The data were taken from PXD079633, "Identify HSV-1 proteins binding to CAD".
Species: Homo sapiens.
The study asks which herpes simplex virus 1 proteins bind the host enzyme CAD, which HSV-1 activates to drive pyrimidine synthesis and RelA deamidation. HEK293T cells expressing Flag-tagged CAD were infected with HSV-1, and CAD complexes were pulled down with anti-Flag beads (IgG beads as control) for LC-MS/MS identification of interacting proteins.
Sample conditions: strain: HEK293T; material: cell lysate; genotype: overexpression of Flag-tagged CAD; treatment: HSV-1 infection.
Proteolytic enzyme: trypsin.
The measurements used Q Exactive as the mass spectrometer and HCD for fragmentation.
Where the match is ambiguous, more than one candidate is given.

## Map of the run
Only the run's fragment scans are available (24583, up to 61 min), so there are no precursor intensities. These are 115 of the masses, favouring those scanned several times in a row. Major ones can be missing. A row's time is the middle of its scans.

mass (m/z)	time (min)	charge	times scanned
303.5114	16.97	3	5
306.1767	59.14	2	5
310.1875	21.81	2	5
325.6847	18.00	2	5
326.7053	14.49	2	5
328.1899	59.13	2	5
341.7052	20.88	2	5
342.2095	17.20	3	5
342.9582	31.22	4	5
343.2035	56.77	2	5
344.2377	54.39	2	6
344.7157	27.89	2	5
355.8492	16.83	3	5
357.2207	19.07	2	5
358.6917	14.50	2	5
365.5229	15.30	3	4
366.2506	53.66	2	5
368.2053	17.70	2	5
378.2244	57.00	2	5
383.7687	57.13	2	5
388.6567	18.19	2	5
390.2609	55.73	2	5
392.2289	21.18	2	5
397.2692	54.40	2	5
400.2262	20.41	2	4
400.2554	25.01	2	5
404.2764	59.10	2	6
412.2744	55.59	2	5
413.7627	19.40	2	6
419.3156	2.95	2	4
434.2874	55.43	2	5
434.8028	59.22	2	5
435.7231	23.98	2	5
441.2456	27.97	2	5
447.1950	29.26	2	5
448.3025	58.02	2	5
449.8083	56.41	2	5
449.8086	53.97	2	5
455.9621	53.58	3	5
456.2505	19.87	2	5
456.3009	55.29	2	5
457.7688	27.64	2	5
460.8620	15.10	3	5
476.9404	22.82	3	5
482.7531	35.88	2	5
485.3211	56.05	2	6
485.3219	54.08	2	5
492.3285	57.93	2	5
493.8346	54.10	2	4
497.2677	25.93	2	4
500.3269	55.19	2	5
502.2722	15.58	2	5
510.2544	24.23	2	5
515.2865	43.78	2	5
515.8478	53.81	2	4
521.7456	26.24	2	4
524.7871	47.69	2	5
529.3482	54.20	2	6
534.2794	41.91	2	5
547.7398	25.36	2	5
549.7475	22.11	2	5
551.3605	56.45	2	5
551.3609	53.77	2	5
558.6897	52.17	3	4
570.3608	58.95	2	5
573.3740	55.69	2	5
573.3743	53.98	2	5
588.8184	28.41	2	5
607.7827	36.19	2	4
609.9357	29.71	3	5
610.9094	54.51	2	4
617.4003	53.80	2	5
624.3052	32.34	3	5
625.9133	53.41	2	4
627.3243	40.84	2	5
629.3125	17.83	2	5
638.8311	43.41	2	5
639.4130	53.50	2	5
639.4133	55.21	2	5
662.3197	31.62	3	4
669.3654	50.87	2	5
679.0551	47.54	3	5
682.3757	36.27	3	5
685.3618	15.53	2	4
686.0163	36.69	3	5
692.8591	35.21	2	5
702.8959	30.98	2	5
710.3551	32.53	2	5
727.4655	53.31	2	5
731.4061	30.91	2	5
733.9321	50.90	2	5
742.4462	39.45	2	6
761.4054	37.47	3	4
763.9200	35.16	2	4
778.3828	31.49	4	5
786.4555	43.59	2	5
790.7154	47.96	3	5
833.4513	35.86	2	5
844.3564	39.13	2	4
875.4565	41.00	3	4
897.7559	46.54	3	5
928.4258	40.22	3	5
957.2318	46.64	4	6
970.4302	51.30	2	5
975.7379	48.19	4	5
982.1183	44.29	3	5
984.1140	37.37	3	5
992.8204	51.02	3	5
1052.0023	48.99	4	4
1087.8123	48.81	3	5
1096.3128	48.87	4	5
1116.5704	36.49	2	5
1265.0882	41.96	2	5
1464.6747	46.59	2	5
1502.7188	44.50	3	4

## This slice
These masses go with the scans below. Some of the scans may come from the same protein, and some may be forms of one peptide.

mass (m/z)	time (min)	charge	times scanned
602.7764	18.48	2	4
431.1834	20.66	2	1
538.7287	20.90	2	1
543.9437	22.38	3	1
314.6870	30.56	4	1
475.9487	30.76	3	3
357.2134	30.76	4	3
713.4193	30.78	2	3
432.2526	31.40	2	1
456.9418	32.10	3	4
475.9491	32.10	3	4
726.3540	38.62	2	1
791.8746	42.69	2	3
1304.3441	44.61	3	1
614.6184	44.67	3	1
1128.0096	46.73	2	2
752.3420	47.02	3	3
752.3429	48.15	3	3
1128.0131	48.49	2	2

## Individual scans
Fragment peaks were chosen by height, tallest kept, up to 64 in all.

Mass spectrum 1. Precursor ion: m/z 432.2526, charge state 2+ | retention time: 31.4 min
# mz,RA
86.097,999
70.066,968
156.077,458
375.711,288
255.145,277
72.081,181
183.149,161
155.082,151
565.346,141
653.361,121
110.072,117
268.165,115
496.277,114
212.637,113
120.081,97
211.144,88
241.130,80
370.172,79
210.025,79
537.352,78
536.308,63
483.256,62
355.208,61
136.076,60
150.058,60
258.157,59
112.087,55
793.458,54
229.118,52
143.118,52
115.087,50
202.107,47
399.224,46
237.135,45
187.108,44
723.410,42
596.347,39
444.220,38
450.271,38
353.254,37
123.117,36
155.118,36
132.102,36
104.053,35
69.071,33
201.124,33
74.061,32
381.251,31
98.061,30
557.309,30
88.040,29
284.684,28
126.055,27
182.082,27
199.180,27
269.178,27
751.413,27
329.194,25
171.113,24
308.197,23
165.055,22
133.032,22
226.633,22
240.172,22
Peak labels: 156.077 = y1, 255.145 = y2, 370.172 = y3, 483.256 = y4, 653.361 = y6, 375.711 = y7++, 211.144 = b2, 268.165 = b3, 381.251 = b4, 237.135 = y2-H2O, 183.149 = a2, 240.172 = a3, 353.254 = a4, 143.118 = GL-CO internal, 155.082 = PG internal, 171.113 = GL internal, 201.124 = ID-CO internal, 229.118 = ID internal, 399.224 = GLID internal, 496.277 = PGLID internal, 70.066 = imm P, 72.081 = imm V, 86.097 = imm L/I, 88.040 = imm D, 110.072 = imm H
Candidates, best first: {"LPGLIDVH": "high, 99%"}

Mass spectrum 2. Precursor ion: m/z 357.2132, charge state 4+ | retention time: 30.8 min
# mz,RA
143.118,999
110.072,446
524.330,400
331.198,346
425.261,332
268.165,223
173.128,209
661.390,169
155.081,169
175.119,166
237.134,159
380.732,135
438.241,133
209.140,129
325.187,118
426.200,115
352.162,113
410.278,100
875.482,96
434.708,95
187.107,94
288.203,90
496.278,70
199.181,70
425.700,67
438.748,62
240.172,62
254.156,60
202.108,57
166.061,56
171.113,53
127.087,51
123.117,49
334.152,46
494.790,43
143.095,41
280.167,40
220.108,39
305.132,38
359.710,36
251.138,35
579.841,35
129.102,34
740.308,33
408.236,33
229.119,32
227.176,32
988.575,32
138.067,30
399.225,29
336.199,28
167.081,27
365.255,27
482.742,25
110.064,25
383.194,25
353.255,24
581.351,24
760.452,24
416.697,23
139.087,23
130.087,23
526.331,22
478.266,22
Peak labels: 175.119 = y1, 288.203 = y2, 425.261 = y3, 524.330 = y4, 661.390 = y5, 331.198 = y5++, 760.452 = y6, 380.732 = y6++, 254.156 = y6+++, 875.482 = y7, 438.241 = y7++, 988.575 = y8, 494.790 = y8++, 579.841 = y10++, 171.113 = b1, 268.165 = b2, 325.187 = b3, 408.236 = y3-NH3, 143.118 = a1, 240.172 = a2, 127.087 = PG-CO internal, 155.081 = PG internal, 199.181 = LI-CO internal, 209.140 = VH-CO internal, 227.176 = LI internal, 229.119 = ID internal, 237.134 = VH internal, 352.162 = DVH internal, 399.225 = GLID internal, 496.278 = PGLID internal, 110.072 = imm H
Candidates, best first: {"[Carbamidomethyl]-LPGLIDVHVHLR": "medium, 80%"}

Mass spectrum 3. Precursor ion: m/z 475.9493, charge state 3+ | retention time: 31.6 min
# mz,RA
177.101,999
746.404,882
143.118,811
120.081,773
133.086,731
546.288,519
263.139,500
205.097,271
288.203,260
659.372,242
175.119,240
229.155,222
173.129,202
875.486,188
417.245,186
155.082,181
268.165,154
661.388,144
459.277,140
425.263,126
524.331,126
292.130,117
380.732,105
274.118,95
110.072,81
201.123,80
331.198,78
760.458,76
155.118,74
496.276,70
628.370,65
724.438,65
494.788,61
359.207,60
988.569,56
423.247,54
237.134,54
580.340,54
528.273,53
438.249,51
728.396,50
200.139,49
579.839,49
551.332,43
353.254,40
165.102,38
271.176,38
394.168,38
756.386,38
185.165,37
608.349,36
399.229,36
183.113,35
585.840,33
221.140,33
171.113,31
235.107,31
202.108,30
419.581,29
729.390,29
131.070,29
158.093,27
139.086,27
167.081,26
Peak labels: none
Candidates, best first: not identified

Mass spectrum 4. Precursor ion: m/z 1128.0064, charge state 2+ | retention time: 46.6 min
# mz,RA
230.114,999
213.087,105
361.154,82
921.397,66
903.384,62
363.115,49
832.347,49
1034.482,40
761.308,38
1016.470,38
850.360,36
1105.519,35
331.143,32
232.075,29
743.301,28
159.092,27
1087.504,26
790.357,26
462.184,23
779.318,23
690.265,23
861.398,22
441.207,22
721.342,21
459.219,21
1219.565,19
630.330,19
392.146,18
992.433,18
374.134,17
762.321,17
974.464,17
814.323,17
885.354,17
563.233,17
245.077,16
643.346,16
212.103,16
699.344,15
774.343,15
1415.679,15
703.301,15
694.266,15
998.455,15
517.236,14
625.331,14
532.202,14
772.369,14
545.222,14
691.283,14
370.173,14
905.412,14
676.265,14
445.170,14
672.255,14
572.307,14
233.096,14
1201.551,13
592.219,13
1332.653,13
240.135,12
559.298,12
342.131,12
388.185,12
Peak labels: 230.114 = y2, 361.154 = y3, 592.219 = y5, 245.077 = b2, 392.146 = b3, 779.318 = b8, 850.360 = b9, 921.397 = b10, 1034.482 = b11, 1105.519 = b12, 1219.565 = b14, 1332.653 = b15, 212.103 = y2-H2O, 213.087 = y2-NH3, 374.134 = b3-H2O, 445.170 = b4-H2O, 532.202 = b5-H2O, 761.308 = b8-H2O, 832.347 = b9-H2O, 903.384 = b10-H2O, 1016.470 = b11-H2O, 1087.504 = b12-H2O, 1201.551 = b14-H2O, 1415.679 = b16-H2O, 232.075 = C[Carbamidomethyl]A internal, 233.096 = TM internal, 331.143 = VC[Carbamidomethyl]A internal, 363.115 = C[Carbamidomethyl]AM internal, 462.184 = MVC[Carbamidomethyl]A internal
Candidates, best first: {"EDFASGTAAALAGGITMVC[Carbamidomethyl]AMPN": "high, 99%"}

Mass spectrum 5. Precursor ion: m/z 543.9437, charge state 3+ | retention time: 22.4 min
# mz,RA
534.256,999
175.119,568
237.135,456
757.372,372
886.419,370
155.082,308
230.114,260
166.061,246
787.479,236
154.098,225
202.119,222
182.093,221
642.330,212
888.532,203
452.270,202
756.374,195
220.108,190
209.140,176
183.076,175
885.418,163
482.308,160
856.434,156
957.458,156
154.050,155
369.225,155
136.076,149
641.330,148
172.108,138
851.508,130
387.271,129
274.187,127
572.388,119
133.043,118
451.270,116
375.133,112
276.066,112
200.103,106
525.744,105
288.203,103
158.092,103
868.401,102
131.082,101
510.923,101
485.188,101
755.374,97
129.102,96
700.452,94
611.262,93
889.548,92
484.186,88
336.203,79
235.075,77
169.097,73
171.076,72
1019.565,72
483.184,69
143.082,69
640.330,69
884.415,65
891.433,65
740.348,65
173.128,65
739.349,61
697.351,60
Peak labels: 175.119 = y1, 274.187 = y2, 387.271 = y3, 572.388 = y4, 700.452 = y5, 787.479 = y6, 888.532 = y7, 1019.565 = y8, 697.351 = y11++, 510.923 = y12+++, 237.135 = b2, 336.203 = b3, 611.262 = b5, 158.092 = y1-NH3, 757.372 = y12-NH3++, 209.140 = a2, 375.133 = VDC[Carbamidomethyl] internal, 133.043 = imm C(cam)
Candidates, best first: {"VHVDC[Carbamidomethyl]MTSQK[Carbamidomethyl]LVR": "fairly high, 90%"}

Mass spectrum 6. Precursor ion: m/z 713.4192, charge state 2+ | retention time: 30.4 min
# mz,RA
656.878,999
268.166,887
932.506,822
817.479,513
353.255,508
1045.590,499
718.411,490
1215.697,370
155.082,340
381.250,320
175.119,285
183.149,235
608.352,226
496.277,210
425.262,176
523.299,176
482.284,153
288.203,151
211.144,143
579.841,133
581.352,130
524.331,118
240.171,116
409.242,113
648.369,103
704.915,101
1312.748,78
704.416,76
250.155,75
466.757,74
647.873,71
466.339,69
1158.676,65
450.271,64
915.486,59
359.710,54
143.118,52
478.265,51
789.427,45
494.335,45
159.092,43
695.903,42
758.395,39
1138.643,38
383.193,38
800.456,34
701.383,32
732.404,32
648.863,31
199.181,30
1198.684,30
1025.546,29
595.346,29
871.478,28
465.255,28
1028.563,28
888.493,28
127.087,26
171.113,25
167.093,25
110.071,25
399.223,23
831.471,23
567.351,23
Relative to scan 1, this peptide measures about 562.33 Da heavier. Recurring here: scan 1's b2, b3 and b4. Moved by the same mass: that scan's y1 to 718.411 (y5 here), y2 to 817.479 (y6 here), y3 to 932.506 (y7 here), y4 to 1045.590 (y8 here), y6 to 1215.697 (y10 here).
Peak labels: 175.119 = y1, 288.203 = y2, 482.284 = y3, 581.352 = y4, 718.411 = y5, 817.479 = y6, 409.242 = y6++, 932.506 = y7, 466.757 = y7++, 1045.590 = y8, 523.299 = y8++, 1158.676 = y9, 579.841 = y9++, 1215.697 = y10, 608.352 = y10++, 1312.748 = y11, 656.878 = y11++, 211.144 = b2, 268.166 = b3, 381.250 = b4, 494.335 = b5, 1138.643 = b10, 465.255 = y3-NH3, 701.383 = y5-NH3, 800.456 = y6-NH3, 915.486 = y7-NH3, 1028.563 = y8-NH3, 647.873 = y11-H2O++, 648.369 = y11-NH3++, 250.155 = b3-H2O, 183.149 = a2, 240.171 = a3, 353.255 = a4, 466.339 = a5, 704.416 = prec-H2O++, 127.087 = PG-CO internal, 143.118 = GL-CO internal, 155.082 = PG internal, 171.113 = GL internal, 399.223 = GLID internal, 496.277 = PGLID internal, 595.346 = PGLIDV internal, 110.071 = imm H, 704.915 = prec-H2O++ isotope
Candidates, best first: {"LPGLIDVHVH[Carbamidomethyl]LR": "low, 60%", "LPGLIDVH[Carbamidomethyl]VHLR": "very low, 10%"}
The fragments leave the site open.

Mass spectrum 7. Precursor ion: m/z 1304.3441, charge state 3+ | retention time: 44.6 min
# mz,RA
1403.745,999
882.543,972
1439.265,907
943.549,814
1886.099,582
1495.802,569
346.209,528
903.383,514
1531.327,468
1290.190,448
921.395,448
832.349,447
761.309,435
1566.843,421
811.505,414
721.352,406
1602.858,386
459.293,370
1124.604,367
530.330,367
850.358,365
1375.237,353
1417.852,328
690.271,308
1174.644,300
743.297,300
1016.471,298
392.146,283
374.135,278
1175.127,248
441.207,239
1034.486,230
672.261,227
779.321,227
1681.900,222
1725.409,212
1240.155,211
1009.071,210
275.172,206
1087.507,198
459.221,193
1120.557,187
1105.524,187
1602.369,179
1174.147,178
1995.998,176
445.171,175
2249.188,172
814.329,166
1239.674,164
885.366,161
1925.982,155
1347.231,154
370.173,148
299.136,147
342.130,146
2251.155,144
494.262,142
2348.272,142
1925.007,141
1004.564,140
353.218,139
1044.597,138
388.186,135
Relative to scan 4, this peptide measures about 1656.01 Da heavier. Shared peaks include scan 4's b3, b8, b9, b10, b11 and b12. Moved by the same mass: scan 4's y2 to 1886.099 (y18 here).
Peak labels: 275.172 = y2, 346.209 = y3, 459.293 = y4, 530.330 = y5, 811.505 = y8, 882.543 = y9, 1417.852 = y14, 1886.099 = y18, 943.549 = y18++, 1009.071 = y19++, 1044.597 = y20++, 1124.604 = y21++, 1174.147 = y22++, 1290.190 = y24++, 1375.237 = y26++, 1403.745 = y27++, 1439.265 = y28++, 1495.802 = y29++, 1531.327 = y30++, 1566.843 = y31++, 1602.369 = y32++, 392.146 = b3, 779.321 = b8, 850.358 = b9, 921.395 = b10, 1034.486 = b11, 1105.524 = b12, 374.135 = b3-H2O, 445.171 = b4-H2O, 690.271 = b7-H2O, 761.309 = b8-H2O, 832.349 = b9-H2O, 903.383 = b10-H2O, 1016.471 = b11-H2O, 1087.507 = b12-H2O, 353.218 = APAL internal, 1174.644 = y22++ isotope, 1602.858 = y32++ isotope
Candidates, best first: {"EDFASGTAAALAGGITMVC[Carbamidomethyl]AMPNTRPPIIDAPALALAQK": "fairly high, 90%"}

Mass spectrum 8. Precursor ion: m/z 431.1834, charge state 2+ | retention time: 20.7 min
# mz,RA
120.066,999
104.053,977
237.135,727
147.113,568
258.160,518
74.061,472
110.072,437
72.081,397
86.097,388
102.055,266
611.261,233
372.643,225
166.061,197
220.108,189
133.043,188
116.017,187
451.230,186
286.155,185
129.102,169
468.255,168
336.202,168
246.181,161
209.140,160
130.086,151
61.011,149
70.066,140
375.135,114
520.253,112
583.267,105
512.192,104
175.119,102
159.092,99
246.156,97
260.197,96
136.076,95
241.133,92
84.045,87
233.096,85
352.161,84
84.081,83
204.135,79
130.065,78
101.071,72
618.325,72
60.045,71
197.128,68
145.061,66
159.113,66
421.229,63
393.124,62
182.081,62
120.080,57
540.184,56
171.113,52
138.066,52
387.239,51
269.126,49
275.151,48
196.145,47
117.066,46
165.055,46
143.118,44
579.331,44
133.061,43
Compared with scan 5, this peptide measures about 768.46 Da lighter. Recurring here: scan 5's b2, b3 and b5.
Peak labels: 120.066 = y1, 237.135 = b2, 336.202 = b3, 451.230 = b4, 611.261 = b5, 102.055 = y1-H2O, 233.096 = y2-H2O, 393.124 = y3-H2O, 372.643 = y6-H2O++, 209.140 = a2, 583.267 = a5, 352.161 = HVD internal, 375.135 = VDC[Carbamidomethyl] internal, 512.192 = HVDC[Carbamidomethyl] internal, 72.081 = imm V, 74.061 = imm T, 104.053 = imm M, 110.072 = imm H, 133.043 = imm C(cam)
Candidates, best first: {"VHVDC[Carbamidomethyl]MT": "fairly high, 95%"}

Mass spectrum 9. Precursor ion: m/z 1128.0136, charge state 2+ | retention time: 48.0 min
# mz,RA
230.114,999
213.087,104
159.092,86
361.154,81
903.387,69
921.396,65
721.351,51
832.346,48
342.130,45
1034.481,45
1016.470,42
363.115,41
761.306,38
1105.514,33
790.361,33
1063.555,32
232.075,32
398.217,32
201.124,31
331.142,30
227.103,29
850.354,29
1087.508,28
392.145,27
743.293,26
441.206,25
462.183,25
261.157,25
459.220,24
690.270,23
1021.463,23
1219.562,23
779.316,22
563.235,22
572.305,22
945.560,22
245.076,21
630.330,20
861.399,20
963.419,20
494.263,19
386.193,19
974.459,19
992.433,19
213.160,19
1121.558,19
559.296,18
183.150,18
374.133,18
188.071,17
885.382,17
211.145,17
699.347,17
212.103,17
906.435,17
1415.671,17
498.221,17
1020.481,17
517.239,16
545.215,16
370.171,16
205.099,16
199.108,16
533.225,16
The same precursor as scan 4. Recurring here: scan 4's b8, b9, b10, b11, b12, b14, y2 and y3.
Peak labels: 230.114 = y2, 361.154 = y3, 245.076 = b2, 392.145 = b3, 779.316 = b8, 850.354 = b9, 921.396 = b10, 1034.481 = b11, 1105.514 = b12, 1219.562 = b14, 212.103 = y2-H2O, 213.087 = y2-NH3, 374.133 = b3-H2O, 690.270 = b7-H2O, 761.306 = b8-H2O, 832.346 = b9-H2O, 903.387 = b10-H2O, 1016.470 = b11-H2O, 1087.508 = b12-H2O, 1415.671 = b16-H2O, 232.075 = C[Carbamidomethyl]A internal, 331.142 = VC[Carbamidomethyl]A internal, 363.115 = C[Carbamidomethyl]AM internal, 462.183 = MVC[Carbamidomethyl]A internal
Candidates, best first: {"EDFASGTAAALAGGITMVC[Carbamidomethyl]AMPN": "fairly high, 90%"}

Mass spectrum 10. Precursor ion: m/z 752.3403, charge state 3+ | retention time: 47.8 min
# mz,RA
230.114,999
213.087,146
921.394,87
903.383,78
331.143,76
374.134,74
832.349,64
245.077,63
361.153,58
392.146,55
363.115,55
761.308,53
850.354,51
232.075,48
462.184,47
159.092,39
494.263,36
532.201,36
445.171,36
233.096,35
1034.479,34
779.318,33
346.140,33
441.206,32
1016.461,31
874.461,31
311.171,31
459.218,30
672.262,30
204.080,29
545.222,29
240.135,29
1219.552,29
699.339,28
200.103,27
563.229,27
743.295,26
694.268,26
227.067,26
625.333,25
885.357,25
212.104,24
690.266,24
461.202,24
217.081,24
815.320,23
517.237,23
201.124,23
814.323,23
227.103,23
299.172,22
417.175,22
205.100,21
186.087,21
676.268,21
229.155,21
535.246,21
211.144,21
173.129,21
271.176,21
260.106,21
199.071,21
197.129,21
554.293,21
The same neutral mass as scan 4, at another charge. Shared peaks include that scan's b3, b8, b9, b10, b11, b14, y2 and y3.
Peak labels: 230.114 = y2, 361.153 = y3, 245.077 = b2, 392.146 = b3, 779.318 = b8, 850.354 = b9, 921.394 = b10, 1034.479 = b11, 1219.552 = b14, 212.104 = y2-H2O, 213.087 = y2-NH3, 227.067 = b2-H2O, 374.134 = b3-H2O, 445.171 = b4-H2O, 532.201 = b5-H2O, 690.266 = b7-H2O, 761.308 = b8-H2O, 832.349 = b9-H2O, 903.383 = b10-H2O, 1016.461 = b11-H2O, 217.081 = a2, 186.087 = AGG internal, 204.080 = C[Carbamidomethyl]A-CO internal, 205.100 = TM-CO internal, 232.075 = C[Carbamidomethyl]A internal, 233.096 = TM internal, 260.106 = VC[Carbamidomethyl] internal, 299.172 = LAGG internal, 331.143 = VC[Carbamidomethyl]A internal, 363.115 = C[Carbamidomethyl]AM internal, 462.184 = MVC[Carbamidomethyl]A internal
Candidates, best first: {"EDFASGTAAALAGGITMVC[Carbamidomethyl]AMPN": "fairly high, 90%"}

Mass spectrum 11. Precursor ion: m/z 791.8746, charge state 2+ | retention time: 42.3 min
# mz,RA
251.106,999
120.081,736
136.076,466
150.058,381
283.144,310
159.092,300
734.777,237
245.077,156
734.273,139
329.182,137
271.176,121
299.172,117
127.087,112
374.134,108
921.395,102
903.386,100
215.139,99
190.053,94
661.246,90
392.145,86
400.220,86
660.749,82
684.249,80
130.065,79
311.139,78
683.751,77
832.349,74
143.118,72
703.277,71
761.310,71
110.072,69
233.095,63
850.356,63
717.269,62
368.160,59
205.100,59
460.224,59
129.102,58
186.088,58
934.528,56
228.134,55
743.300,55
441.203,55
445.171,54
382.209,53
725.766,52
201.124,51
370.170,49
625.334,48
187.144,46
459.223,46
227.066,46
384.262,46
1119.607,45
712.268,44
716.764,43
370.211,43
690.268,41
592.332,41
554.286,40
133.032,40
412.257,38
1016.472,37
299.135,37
Compared with scan 4, this peptide measures about 672.26 Da lighter. Shared peaks include scan 4's b2, b3, b9 and b10.
Peak labels: 150.058 = y1, 251.106 = y2, 245.077 = b2, 392.145 = b3, 850.356 = b9, 921.395 = b10, 233.095 = y2-H2O, 460.224 = y5-H2O, 227.066 = b2-H2O, 374.134 = b3-H2O, 445.171 = b4-H2O, 690.268 = b7-H2O, 761.310 = b8-H2O, 832.349 = b9-H2O, 903.386 = b10-H2O, 1016.472 = b11-H2O, 186.088 = AGG internal, 187.144 = IT-CO internal, 215.139 = IT internal, 228.134 = GGI internal, 299.172 = LAGG internal, 329.182 = GGIT internal, 120.081 = imm F
Candidates, best first: {"EDFASGTAAALAGGITM": "fairly high, 90%"}

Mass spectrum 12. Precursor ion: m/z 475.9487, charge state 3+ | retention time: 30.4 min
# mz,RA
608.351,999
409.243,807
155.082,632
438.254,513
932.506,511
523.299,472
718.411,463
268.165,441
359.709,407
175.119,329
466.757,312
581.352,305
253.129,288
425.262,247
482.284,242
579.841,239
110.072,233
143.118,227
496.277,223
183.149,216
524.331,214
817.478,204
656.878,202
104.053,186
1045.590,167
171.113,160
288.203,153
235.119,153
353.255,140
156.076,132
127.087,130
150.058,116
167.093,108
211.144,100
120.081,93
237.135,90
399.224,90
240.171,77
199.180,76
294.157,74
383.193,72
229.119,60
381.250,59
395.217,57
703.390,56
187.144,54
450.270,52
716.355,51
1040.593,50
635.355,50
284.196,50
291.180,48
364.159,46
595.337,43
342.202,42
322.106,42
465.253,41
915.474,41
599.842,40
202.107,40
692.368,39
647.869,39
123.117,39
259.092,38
Against scan 1, the neutral mass is about 562.33 Da heavier. Recurring here: that scan's b2, b3 and b4. Moved by the same mass, divided by the ion's charge: scan 1's y1 to 718.411 (y5 here), y2 to 817.478 (y6 here), y3 to 932.506 (y7 here), y4 to 1045.590 (y8 here), y7++ to 656.878 (y11++ here).
Peak labels: 175.119 = y1, 288.203 = y2, 482.284 = y3, 581.352 = y4, 291.180 = y4++, 718.411 = y5, 359.709 = y5++, 817.478 = y6, 409.243 = y6++, 932.506 = y7, 466.757 = y7++, 1045.590 = y8, 523.299 = y8++, 579.841 = y9++, 608.351 = y10++, 656.878 = y11++, 438.254 = y11+++, 211.144 = b2, 268.165 = b3, 381.250 = b4, 465.253 = y3-NH3, 915.474 = y7-NH3, 599.842 = y10-NH3++, 647.869 = y11-H2O++, 183.149 = a2, 240.171 = a3, 353.255 = a4, 127.087 = PG-CO internal, 143.118 = GL-CO internal, 155.082 = PG internal, 171.113 = GL internal, 229.119 = ID internal, 237.135 = VH internal, 284.196 = GLI internal, 294.157 = VH[Carbamidomethyl] internal, 342.202 = LID internal, 399.224 = GLID internal, 496.277 = PGLID internal, 110.072 = imm H
Candidates, best first: {"LPGLIDVHVH[Carbamidomethyl]LR": "medium, 65%", "LPGLIDVH[Carbamidomethyl]VHLR": "very low, 5%"}
The fragments leave the site open.

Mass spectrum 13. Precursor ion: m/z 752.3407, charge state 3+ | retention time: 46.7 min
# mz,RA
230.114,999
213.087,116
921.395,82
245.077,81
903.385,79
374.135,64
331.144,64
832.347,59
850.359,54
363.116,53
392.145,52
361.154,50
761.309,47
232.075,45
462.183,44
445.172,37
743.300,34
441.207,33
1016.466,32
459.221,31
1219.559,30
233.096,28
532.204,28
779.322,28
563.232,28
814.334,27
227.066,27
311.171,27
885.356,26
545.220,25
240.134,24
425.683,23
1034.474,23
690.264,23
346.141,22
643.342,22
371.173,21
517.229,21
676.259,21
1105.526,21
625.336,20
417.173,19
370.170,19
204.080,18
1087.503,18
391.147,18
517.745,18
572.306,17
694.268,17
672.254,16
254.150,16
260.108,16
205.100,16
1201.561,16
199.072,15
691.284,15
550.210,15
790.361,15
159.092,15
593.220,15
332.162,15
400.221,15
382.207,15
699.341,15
Same precursor as scan 10. Shared peaks include that scan's b3, b8, b9, b10, b11, b14, y2 and y3.
Peak labels: 230.114 = y2, 361.154 = y3, 691.284 = y6, 245.077 = b2, 392.145 = b3, 550.210 = b5, 779.322 = b8, 850.359 = b9, 921.395 = b10, 1034.474 = b11, 1105.526 = b12, 1219.559 = b14, 213.087 = y2-NH3, 227.066 = b2-H2O, 374.135 = b3-H2O, 445.172 = b4-H2O, 532.204 = b5-H2O, 761.309 = b8-H2O, 832.347 = b9-H2O, 903.385 = b10-H2O, 1016.466 = b11-H2O, 1087.503 = b12-H2O, 204.080 = C[Carbamidomethyl]A-CO internal, 205.100 = TM-CO internal, 232.075 = C[Carbamidomethyl]A internal, 233.096 = TM internal, 260.108 = VC[Carbamidomethyl] internal, 331.144 = VC[Carbamidomethyl]A internal, 332.162 = TMV internal, 363.116 = C[Carbamidomethyl]AM internal, 391.147 = MVC[Carbamidomethyl] internal, 462.183 = MVC[Carbamidomethyl]A internal
Candidates, best first: {"EDFASGTAAALAGGITMVC[Carbamidomethyl]AMPN": "high, 99%"}

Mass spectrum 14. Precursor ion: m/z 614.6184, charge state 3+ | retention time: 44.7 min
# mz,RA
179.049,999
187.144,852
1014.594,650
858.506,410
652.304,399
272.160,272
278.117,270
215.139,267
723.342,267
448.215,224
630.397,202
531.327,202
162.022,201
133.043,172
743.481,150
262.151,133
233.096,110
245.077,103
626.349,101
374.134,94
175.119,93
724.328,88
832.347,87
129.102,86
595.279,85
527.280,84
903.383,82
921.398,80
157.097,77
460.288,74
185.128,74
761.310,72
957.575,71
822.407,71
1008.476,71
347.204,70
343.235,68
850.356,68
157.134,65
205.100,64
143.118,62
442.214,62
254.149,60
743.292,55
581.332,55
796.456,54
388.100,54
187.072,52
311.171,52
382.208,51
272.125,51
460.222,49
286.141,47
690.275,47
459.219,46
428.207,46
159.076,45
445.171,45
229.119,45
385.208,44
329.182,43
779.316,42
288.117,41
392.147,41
Against scan 11, the neutral mass is about 259.10 Da heavier. Recurring here: scan 11's b2, b3, b9 and b10.
Peak labels: 179.049 = y1, 278.117 = y2, 245.077 = b2, 392.147 = b3, 779.316 = b8, 850.356 = b9, 921.398 = b10, 374.134 = b3-H2O, 445.171 = b4-H2O, 690.275 = b7-H2O, 761.310 = b8-H2O, 832.347 = b9-H2O, 903.383 = b10-H2O, 254.149 = GIT-H2O internal, 272.160 = GIT internal, 329.182 = GGIT internal, 133.043 = imm C(cam)
Candidates, best first: {"EDFASGTAAALAGGITMVC[Carbamidomethyl]": "fairly high, 90%"}

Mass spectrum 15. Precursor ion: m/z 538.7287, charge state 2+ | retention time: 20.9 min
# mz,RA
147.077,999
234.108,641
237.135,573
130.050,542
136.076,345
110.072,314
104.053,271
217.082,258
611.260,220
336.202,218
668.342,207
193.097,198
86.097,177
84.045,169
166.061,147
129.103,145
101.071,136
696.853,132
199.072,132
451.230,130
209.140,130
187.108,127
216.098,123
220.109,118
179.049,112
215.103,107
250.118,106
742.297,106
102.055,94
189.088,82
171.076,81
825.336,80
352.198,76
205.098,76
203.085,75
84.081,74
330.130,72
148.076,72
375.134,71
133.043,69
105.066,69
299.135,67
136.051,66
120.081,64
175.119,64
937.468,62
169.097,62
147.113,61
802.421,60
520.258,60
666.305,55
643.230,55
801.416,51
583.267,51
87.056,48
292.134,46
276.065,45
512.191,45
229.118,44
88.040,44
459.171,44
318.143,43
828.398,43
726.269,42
Against scan 8, the neutral mass is about 215.09 Da heavier. The peaks in common include scan 8's b2, b3, b4 and b5.
Peak labels: 147.077 = y1, 234.108 = y2, 237.135 = b2, 336.202 = b3, 451.230 = b4, 611.260 = b5, 742.297 = b6, 130.050 = y1-NH3, 216.098 = y2-H2O, 217.082 = y2-NH3, 825.336 = b7-H2O, 209.140 = a2, 583.267 = a5, 171.076 = TS-H2O internal, 187.108 = VD-CO internal, 189.088 = TS internal, 215.103 = VD internal, 276.065 = DC[Carbamidomethyl] internal, 375.134 = VDC[Carbamidomethyl] internal, 512.191 = HVDC[Carbamidomethyl] internal, 84.045 = imm Q-NH3, 88.040 = imm D, 101.071 = imm Q, 104.053 = imm M, 110.072 = imm H, 133.043 = imm C(cam)
Candidates, best first: {"VHVDC[Carbamidomethyl]MTSQ": "high, 99%"}

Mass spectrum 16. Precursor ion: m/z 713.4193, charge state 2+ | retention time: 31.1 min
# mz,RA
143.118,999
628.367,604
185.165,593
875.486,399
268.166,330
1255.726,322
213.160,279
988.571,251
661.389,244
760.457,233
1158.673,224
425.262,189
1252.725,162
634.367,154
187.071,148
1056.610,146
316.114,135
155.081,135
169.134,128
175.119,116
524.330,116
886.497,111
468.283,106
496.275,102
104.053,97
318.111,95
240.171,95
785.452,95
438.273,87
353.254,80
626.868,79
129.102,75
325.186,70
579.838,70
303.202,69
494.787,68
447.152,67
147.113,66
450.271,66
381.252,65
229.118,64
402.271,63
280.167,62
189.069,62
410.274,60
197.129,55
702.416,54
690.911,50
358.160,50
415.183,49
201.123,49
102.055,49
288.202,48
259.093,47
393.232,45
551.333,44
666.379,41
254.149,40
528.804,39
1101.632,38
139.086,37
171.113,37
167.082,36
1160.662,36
Peak labels: 175.119 = y1, 288.202 = y2, 425.262 = y3, 524.330 = y4, 661.389 = y5, 760.457 = y6, 875.486 = y7, 988.571 = y8, 494.787 = y8++, 551.333 = y9++, 1158.673 = y10, 579.838 = y10++, 1255.726 = y11, 628.367 = y11++, 171.113 = b1, 268.166 = b2, 325.186 = b3, 438.273 = b4, 666.379 = b6, 143.118 = a1, 240.171 = a2, 410.274 = a4, 155.081 = PG internal, 201.123 = ID-CO internal, 229.118 = ID internal, 381.252 = PGLI internal, 496.275 = PGLID internal
Candidates, best first: {"[Carbamidomethyl]-LPGLIDVHVHLR": "medium, 80%"}

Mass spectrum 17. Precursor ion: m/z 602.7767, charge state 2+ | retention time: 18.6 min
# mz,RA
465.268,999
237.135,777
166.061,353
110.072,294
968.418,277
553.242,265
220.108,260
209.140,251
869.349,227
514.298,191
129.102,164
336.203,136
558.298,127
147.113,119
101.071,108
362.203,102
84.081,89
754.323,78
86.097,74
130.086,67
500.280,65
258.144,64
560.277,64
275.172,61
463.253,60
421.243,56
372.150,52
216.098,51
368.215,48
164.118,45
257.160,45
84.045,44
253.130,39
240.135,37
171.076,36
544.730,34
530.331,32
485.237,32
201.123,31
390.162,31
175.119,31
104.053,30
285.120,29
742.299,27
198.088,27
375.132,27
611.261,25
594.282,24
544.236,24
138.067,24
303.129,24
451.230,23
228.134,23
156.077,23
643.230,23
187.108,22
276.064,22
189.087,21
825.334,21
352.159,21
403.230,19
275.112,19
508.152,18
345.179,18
Against scan 15, the neutral mass is about 128.10 Da heavier. Shared peaks include that scan's b2, b3, b4, b5 and b6. Shifted by that mass: that scan's y1 to 275.172 (y2 here), y2 to 362.203 (y3 here).
Peak labels: 147.113 = y1, 275.172 = y2, 362.203 = y3, 463.253 = y4, 754.323 = y6, 869.349 = y7, 968.418 = y8, 553.242 = y9++, 237.135 = b2, 336.203 = b3, 451.230 = b4, 611.261 = b5, 742.299 = b6, 129.102 = y1-H2O, 130.086 = y1-NH3, 257.160 = y2-H2O, 258.144 = y2-NH3, 345.179 = y3-NH3, 544.236 = y9-H2O++, 544.730 = y9-NH3++, 825.334 = b7-H2O, 209.140 = a2, 171.076 = TS-H2O internal, 189.087 = TS internal, 198.088 = SQ-H2O internal, 216.098 = SQ internal, 276.064 = DC[Carbamidomethyl] internal, 352.159 = HVD internal, 375.132 = VDC[Carbamidomethyl] internal, 508.152 = DC[Carbamidomethyl]MT internal, 84.045 = imm Q-NH3, 84.081 = imm K-NH3, 101.071 = imm Q, 104.053 = imm M, 110.072 = imm H
Candidates, best first: {"VHVDC[Carbamidomethyl]MTSQK": "high, 99%"}

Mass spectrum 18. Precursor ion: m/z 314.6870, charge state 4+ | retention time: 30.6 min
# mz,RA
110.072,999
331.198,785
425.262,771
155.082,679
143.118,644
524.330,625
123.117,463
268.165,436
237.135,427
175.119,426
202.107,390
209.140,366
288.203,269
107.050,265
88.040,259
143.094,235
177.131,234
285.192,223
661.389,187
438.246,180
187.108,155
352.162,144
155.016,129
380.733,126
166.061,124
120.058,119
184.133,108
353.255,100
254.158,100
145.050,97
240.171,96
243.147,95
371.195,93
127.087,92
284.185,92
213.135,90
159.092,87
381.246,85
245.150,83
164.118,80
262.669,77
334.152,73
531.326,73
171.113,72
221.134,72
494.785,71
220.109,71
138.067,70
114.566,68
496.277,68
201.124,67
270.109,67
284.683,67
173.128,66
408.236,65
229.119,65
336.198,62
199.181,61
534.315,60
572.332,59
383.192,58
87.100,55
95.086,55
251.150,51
Peak labels: 175.119 = y1, 288.203 = y2, 425.262 = y3, 213.135 = y3++, 524.330 = y4, 262.669 = y4++, 661.389 = y5, 331.198 = y5++, 221.134 = y5+++, 380.733 = y6++, 254.158 = y6+++, 438.246 = y7++, 494.785 = y8++, 155.082 = b2, 268.165 = b3, 381.246 = b4, 496.277 = b5, 408.236 = y3-NH3, 127.087 = a2, 240.171 = a3, 353.255 = a4, 143.118 = GL-CO internal, 171.113 = GL internal, 201.124 = ID-CO internal, 209.140 = VH-CO internal, 229.119 = ID internal, 237.135 = VH internal, 251.150 = HL internal, 352.162 = DVH internal, 88.040 = imm D, 110.072 = imm H
Candidates, best first: {"PGLIDVHVHLR": "high, 99%"}

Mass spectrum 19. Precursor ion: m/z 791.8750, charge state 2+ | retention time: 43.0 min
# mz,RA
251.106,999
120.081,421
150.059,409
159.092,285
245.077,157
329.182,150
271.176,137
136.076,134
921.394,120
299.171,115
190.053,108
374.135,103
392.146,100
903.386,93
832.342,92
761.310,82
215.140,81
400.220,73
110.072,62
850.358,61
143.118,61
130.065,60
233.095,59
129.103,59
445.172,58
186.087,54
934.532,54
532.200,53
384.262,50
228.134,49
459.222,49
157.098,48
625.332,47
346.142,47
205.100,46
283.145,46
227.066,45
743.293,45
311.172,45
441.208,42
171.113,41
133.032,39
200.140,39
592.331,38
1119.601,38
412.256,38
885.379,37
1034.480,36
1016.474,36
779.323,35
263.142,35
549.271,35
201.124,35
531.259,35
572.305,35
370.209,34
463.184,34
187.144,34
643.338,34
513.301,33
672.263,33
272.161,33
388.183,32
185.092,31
Same precursor as scan 11. Recurring here: that scan's b2, b3, b9, b10, y1 and y2.
Peak labels: 150.059 = y1, 251.106 = y2, 549.271 = y6, 245.077 = b2, 392.146 = b3, 463.184 = b4, 779.323 = b8, 850.358 = b9, 921.394 = b10, 1034.480 = b11, 233.095 = y2-H2O, 531.259 = y6-H2O, 227.066 = b2-H2O, 374.135 = b3-H2O, 445.172 = b4-H2O, 532.200 = b5-H2O, 761.310 = b8-H2O, 832.342 = b9-H2O, 903.386 = b10-H2O, 1016.474 = b11-H2O, 143.118 = GI-CO internal, 171.113 = GI internal, 186.087 = AGG internal, 187.144 = IT-CO internal, 215.140 = IT internal, 228.134 = GGI internal, 272.161 = GIT internal, 299.171 = LAGG internal, 329.182 = GGIT internal, 120.081 = imm F
Candidates, best first: {"EDFASGTAAALAGGITM": "high, 99%"}

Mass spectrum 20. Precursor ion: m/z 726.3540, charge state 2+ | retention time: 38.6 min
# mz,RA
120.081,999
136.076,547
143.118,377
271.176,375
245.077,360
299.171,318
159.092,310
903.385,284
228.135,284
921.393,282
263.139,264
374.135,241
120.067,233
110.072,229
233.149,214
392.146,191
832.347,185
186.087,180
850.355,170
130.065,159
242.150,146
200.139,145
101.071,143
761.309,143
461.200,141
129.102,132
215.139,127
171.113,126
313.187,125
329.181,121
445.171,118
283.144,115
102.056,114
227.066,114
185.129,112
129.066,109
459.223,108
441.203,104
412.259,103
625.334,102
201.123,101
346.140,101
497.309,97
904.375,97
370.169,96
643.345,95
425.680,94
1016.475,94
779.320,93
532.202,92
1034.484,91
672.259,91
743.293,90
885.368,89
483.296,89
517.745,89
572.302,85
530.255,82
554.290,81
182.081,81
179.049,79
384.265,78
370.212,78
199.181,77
Against scan 11, the neutral mass is about 131.04 Da lighter. Shared peaks include that scan's b2, b3, b9 and b10. Shifted by that mass: scan 11's y2 to 120.067 (y1 here).
Peak labels: 120.067 = y1, 233.149 = y2, 245.077 = b2, 392.146 = b3, 779.320 = b8, 850.355 = b9, 921.393 = b10, 1034.484 = b11, 215.139 = y2-H2O, 329.181 = y4-H2O, 227.066 = b2-H2O, 374.135 = b3-H2O, 445.171 = b4-H2O, 532.202 = b5-H2O, 761.309 = b8-H2O, 832.347 = b9-H2O, 903.385 = b10-H2O, 1016.475 = b11-H2O, 102.056 = a1, 186.087 = AGG internal, 228.135 = GGI internal, 242.150 = LAG internal, 299.171 = LAGG internal, 313.187 = ALAG internal, 120.081 = imm F
Candidates, best first: {"EDFASGTAAALAGGIT": "high, 99%"}

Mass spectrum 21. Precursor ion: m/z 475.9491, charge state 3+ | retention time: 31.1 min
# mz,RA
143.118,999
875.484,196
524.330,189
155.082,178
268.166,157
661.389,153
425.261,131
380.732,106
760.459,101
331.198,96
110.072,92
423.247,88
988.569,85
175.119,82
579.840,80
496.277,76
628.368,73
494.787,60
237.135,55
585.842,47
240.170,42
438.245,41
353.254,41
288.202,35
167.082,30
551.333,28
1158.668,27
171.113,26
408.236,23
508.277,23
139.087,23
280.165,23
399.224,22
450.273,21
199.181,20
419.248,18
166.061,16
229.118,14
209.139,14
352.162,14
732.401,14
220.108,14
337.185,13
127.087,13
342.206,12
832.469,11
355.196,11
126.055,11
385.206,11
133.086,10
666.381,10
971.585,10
Relative to scan 18, the neutral mass is about 170.11 Da heavier. Recurring here: scan 18's y2, y3, y4, y5, y5++, y6++, y7++ and y8++. Moved by the same mass: scan 18's b5 to 666.381 (b6 here).
Peak labels: 175.119 = y1, 288.202 = y2, 425.261 = y3, 524.330 = y4, 661.389 = y5, 331.198 = y5++, 760.459 = y6, 380.732 = y6++, 875.484 = y7, 438.245 = y7++, 988.569 = y8, 494.787 = y8++, 551.333 = y9++, 1158.668 = y10, 579.840 = y10++, 628.368 = y11++, 419.248 = y11+++, 171.113 = b1, 268.166 = b2, 666.381 = b6, 408.236 = y3-NH3, 143.118 = a1, 240.170 = a2, 127.087 = PG-CO internal, 155.082 = PG internal, 209.139 = VH-CO internal, 229.118 = ID internal, 237.135 = VH internal, 352.162 = DVH internal, 399.224 = GLID internal, 496.277 = PGLID internal, 110.072 = imm H
Candidates, best first: {"[Carbamidomethyl]-LPGLIDVHVHLR": "fairly high, 85%"}

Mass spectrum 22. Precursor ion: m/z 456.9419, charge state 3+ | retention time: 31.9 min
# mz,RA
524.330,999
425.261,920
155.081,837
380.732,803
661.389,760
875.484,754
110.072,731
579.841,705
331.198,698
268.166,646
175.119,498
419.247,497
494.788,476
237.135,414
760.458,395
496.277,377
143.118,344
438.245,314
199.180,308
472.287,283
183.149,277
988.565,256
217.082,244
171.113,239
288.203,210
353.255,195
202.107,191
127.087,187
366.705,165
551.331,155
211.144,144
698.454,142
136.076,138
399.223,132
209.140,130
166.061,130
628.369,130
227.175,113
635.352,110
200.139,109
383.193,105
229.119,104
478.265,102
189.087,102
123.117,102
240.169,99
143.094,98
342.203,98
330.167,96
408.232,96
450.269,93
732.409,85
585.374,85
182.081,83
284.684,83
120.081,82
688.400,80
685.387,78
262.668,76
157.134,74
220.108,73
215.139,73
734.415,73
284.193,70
Relative to scan 21, this peptide measures about 57.02 Da lighter. Recurring here: that scan's y7, y7++, y8, y8++, y9++, y10++, y11++ and y11+++. Moved by the same mass: that scan's b2 to 211.144.
Peak labels: 175.119 = y1, 288.203 = y2, 425.261 = y3, 524.330 = y4, 262.668 = y4++, 661.389 = y5, 331.198 = y5++, 760.458 = y6, 380.732 = y6++, 875.484 = y7, 438.245 = y7++, 988.565 = y8, 494.788 = y8++, 551.331 = y9++, 579.841 = y10++, 628.369 = y11++, 419.247 = y11+++, 211.144 = b2, 268.166 = b3, 408.232 = y3-NH3, 183.149 = a2, 240.169 = a3, 127.087 = PG-CO internal, 143.118 = GL-CO internal, 155.081 = PG internal, 171.113 = GL internal, 199.180 = LI-CO internal, 209.140 = VH-CO internal, 227.175 = LI internal, 229.119 = ID internal, 237.135 = VH internal, 342.203 = LID internal, 399.223 = GLID internal, 496.277 = PGLID internal, 110.072 = imm H
Candidates, best first: {"LPGLIDVHVHLR": "high, 99%"}

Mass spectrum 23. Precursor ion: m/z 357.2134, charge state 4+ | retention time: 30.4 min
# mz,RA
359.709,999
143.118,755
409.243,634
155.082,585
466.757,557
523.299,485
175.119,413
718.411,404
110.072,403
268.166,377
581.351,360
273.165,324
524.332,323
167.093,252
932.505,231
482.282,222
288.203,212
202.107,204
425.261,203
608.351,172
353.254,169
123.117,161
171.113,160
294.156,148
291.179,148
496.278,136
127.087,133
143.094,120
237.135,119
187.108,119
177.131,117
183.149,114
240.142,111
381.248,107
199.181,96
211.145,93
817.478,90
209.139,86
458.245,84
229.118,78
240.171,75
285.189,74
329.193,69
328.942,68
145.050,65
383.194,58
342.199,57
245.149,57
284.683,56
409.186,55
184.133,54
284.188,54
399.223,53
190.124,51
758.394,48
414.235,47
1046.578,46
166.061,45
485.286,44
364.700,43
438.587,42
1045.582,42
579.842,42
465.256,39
Relative to scan 22, the neutral mass is about 57.02 Da heavier. Shared peaks include scan 22's b2, b3, y1 and y2. Shifted by that mass, divided by the ion's charge: scan 22's y3 to 482.282, y4 to 581.351, y4++ to 291.179, y5 to 718.411, y5++ to 359.709.
Peak labels: 175.119 = y1, 288.203 = y2, 482.282 = y3, 581.351 = y4, 291.179 = y4++, 718.411 = y5, 359.709 = y5++, 240.142 = y5+++, 817.478 = y6, 409.243 = y6++, 273.165 = y6+++, 932.505 = y7, 466.757 = y7++, 1045.582 = y8, 523.299 = y8++, 579.842 = y9++, 608.351 = y10++, 328.942 = y11++++, 211.145 = b2, 268.166 = b3, 381.248 = b4, 465.256 = y3-NH3, 458.245 = y7-NH3++, 183.149 = a2, 240.171 = a3, 353.254 = a4, 127.087 = PG-CO internal, 143.118 = GL-CO internal, 155.082 = PG internal, 171.113 = GL internal, 209.139 = VH-CO internal, 229.118 = ID internal, 237.135 = VH internal, 294.156 = VH[Carbamidomethyl] internal, 342.199 = LID internal, 399.223 = GLID internal, 496.278 = PGLID internal, 110.072 = imm H, 329.193 = y11++++ isotope, 1046.578 = y8 isotope
Candidates, best first: {"LPGLIDVHVH[Carbamidomethyl]LR": "medium, 70%"}

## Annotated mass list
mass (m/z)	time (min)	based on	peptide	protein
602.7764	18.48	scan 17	VHVDC[Carbamidomethyl]MTSQK	CAD
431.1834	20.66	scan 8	VHVDC[Carbamidomethyl]MT	CAD
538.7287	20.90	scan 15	VHVDC[Carbamidomethyl]MTSQ	CAD
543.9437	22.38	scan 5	VHVDC[Carbamidomethyl]MTSQK[Carbamidomethyl]LVR	CAD
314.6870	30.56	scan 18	PGLIDVHVHLR	CAD
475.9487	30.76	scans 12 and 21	[Carbamidomethyl]-LPGLIDVHVHLR	CAD
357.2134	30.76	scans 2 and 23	[Carbamidomethyl]-LPGLIDVHVHLR (uncertain)	CAD, if the peptide is right
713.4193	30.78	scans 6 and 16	[Carbamidomethyl]-LPGLIDVHVHLR (uncertain)	CAD, if the peptide is right
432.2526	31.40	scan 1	LPGLIDVH	CAD
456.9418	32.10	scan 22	LPGLIDVHVHLR	CAD
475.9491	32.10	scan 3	unassigned	-
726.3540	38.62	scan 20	EDFASGTAAALAGGIT	CAD
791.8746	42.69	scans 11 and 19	EDFASGTAAALAGGITM	CAD
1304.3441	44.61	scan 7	EDFASGTAAALAGGITMVC[Carbamidomethyl]AMPNTRPPIIDAPALALAQK	CAD
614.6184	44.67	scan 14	EDFASGTAAALAGGITMVC[Carbamidomethyl]	CAD
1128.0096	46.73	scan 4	EDFASGTAAALAGGITMVC[Carbamidomethyl]AMPN	CAD
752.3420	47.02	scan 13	EDFASGTAAALAGGITMVC[Carbamidomethyl]AMPN	CAD
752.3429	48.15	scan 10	EDFASGTAAALAGGITMVC[Carbamidomethyl]AMPN	CAD
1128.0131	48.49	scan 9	EDFASGTAAALAGGITMVC[Carbamidomethyl]AMPN	CAD

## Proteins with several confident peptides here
- Scans 1, 4, 5, 7, 8, 9, 10, 11, 13, 14, 15, 17, 18, 19, 20, 21 and 22: 12 peptides of Multifunctional protein CAD (CAD, P27708). These scans cover residues 1451-1475 and 1483-1521 of its 2225 residues. Scans 2, 6, 12, 16 and 23 may belong here too.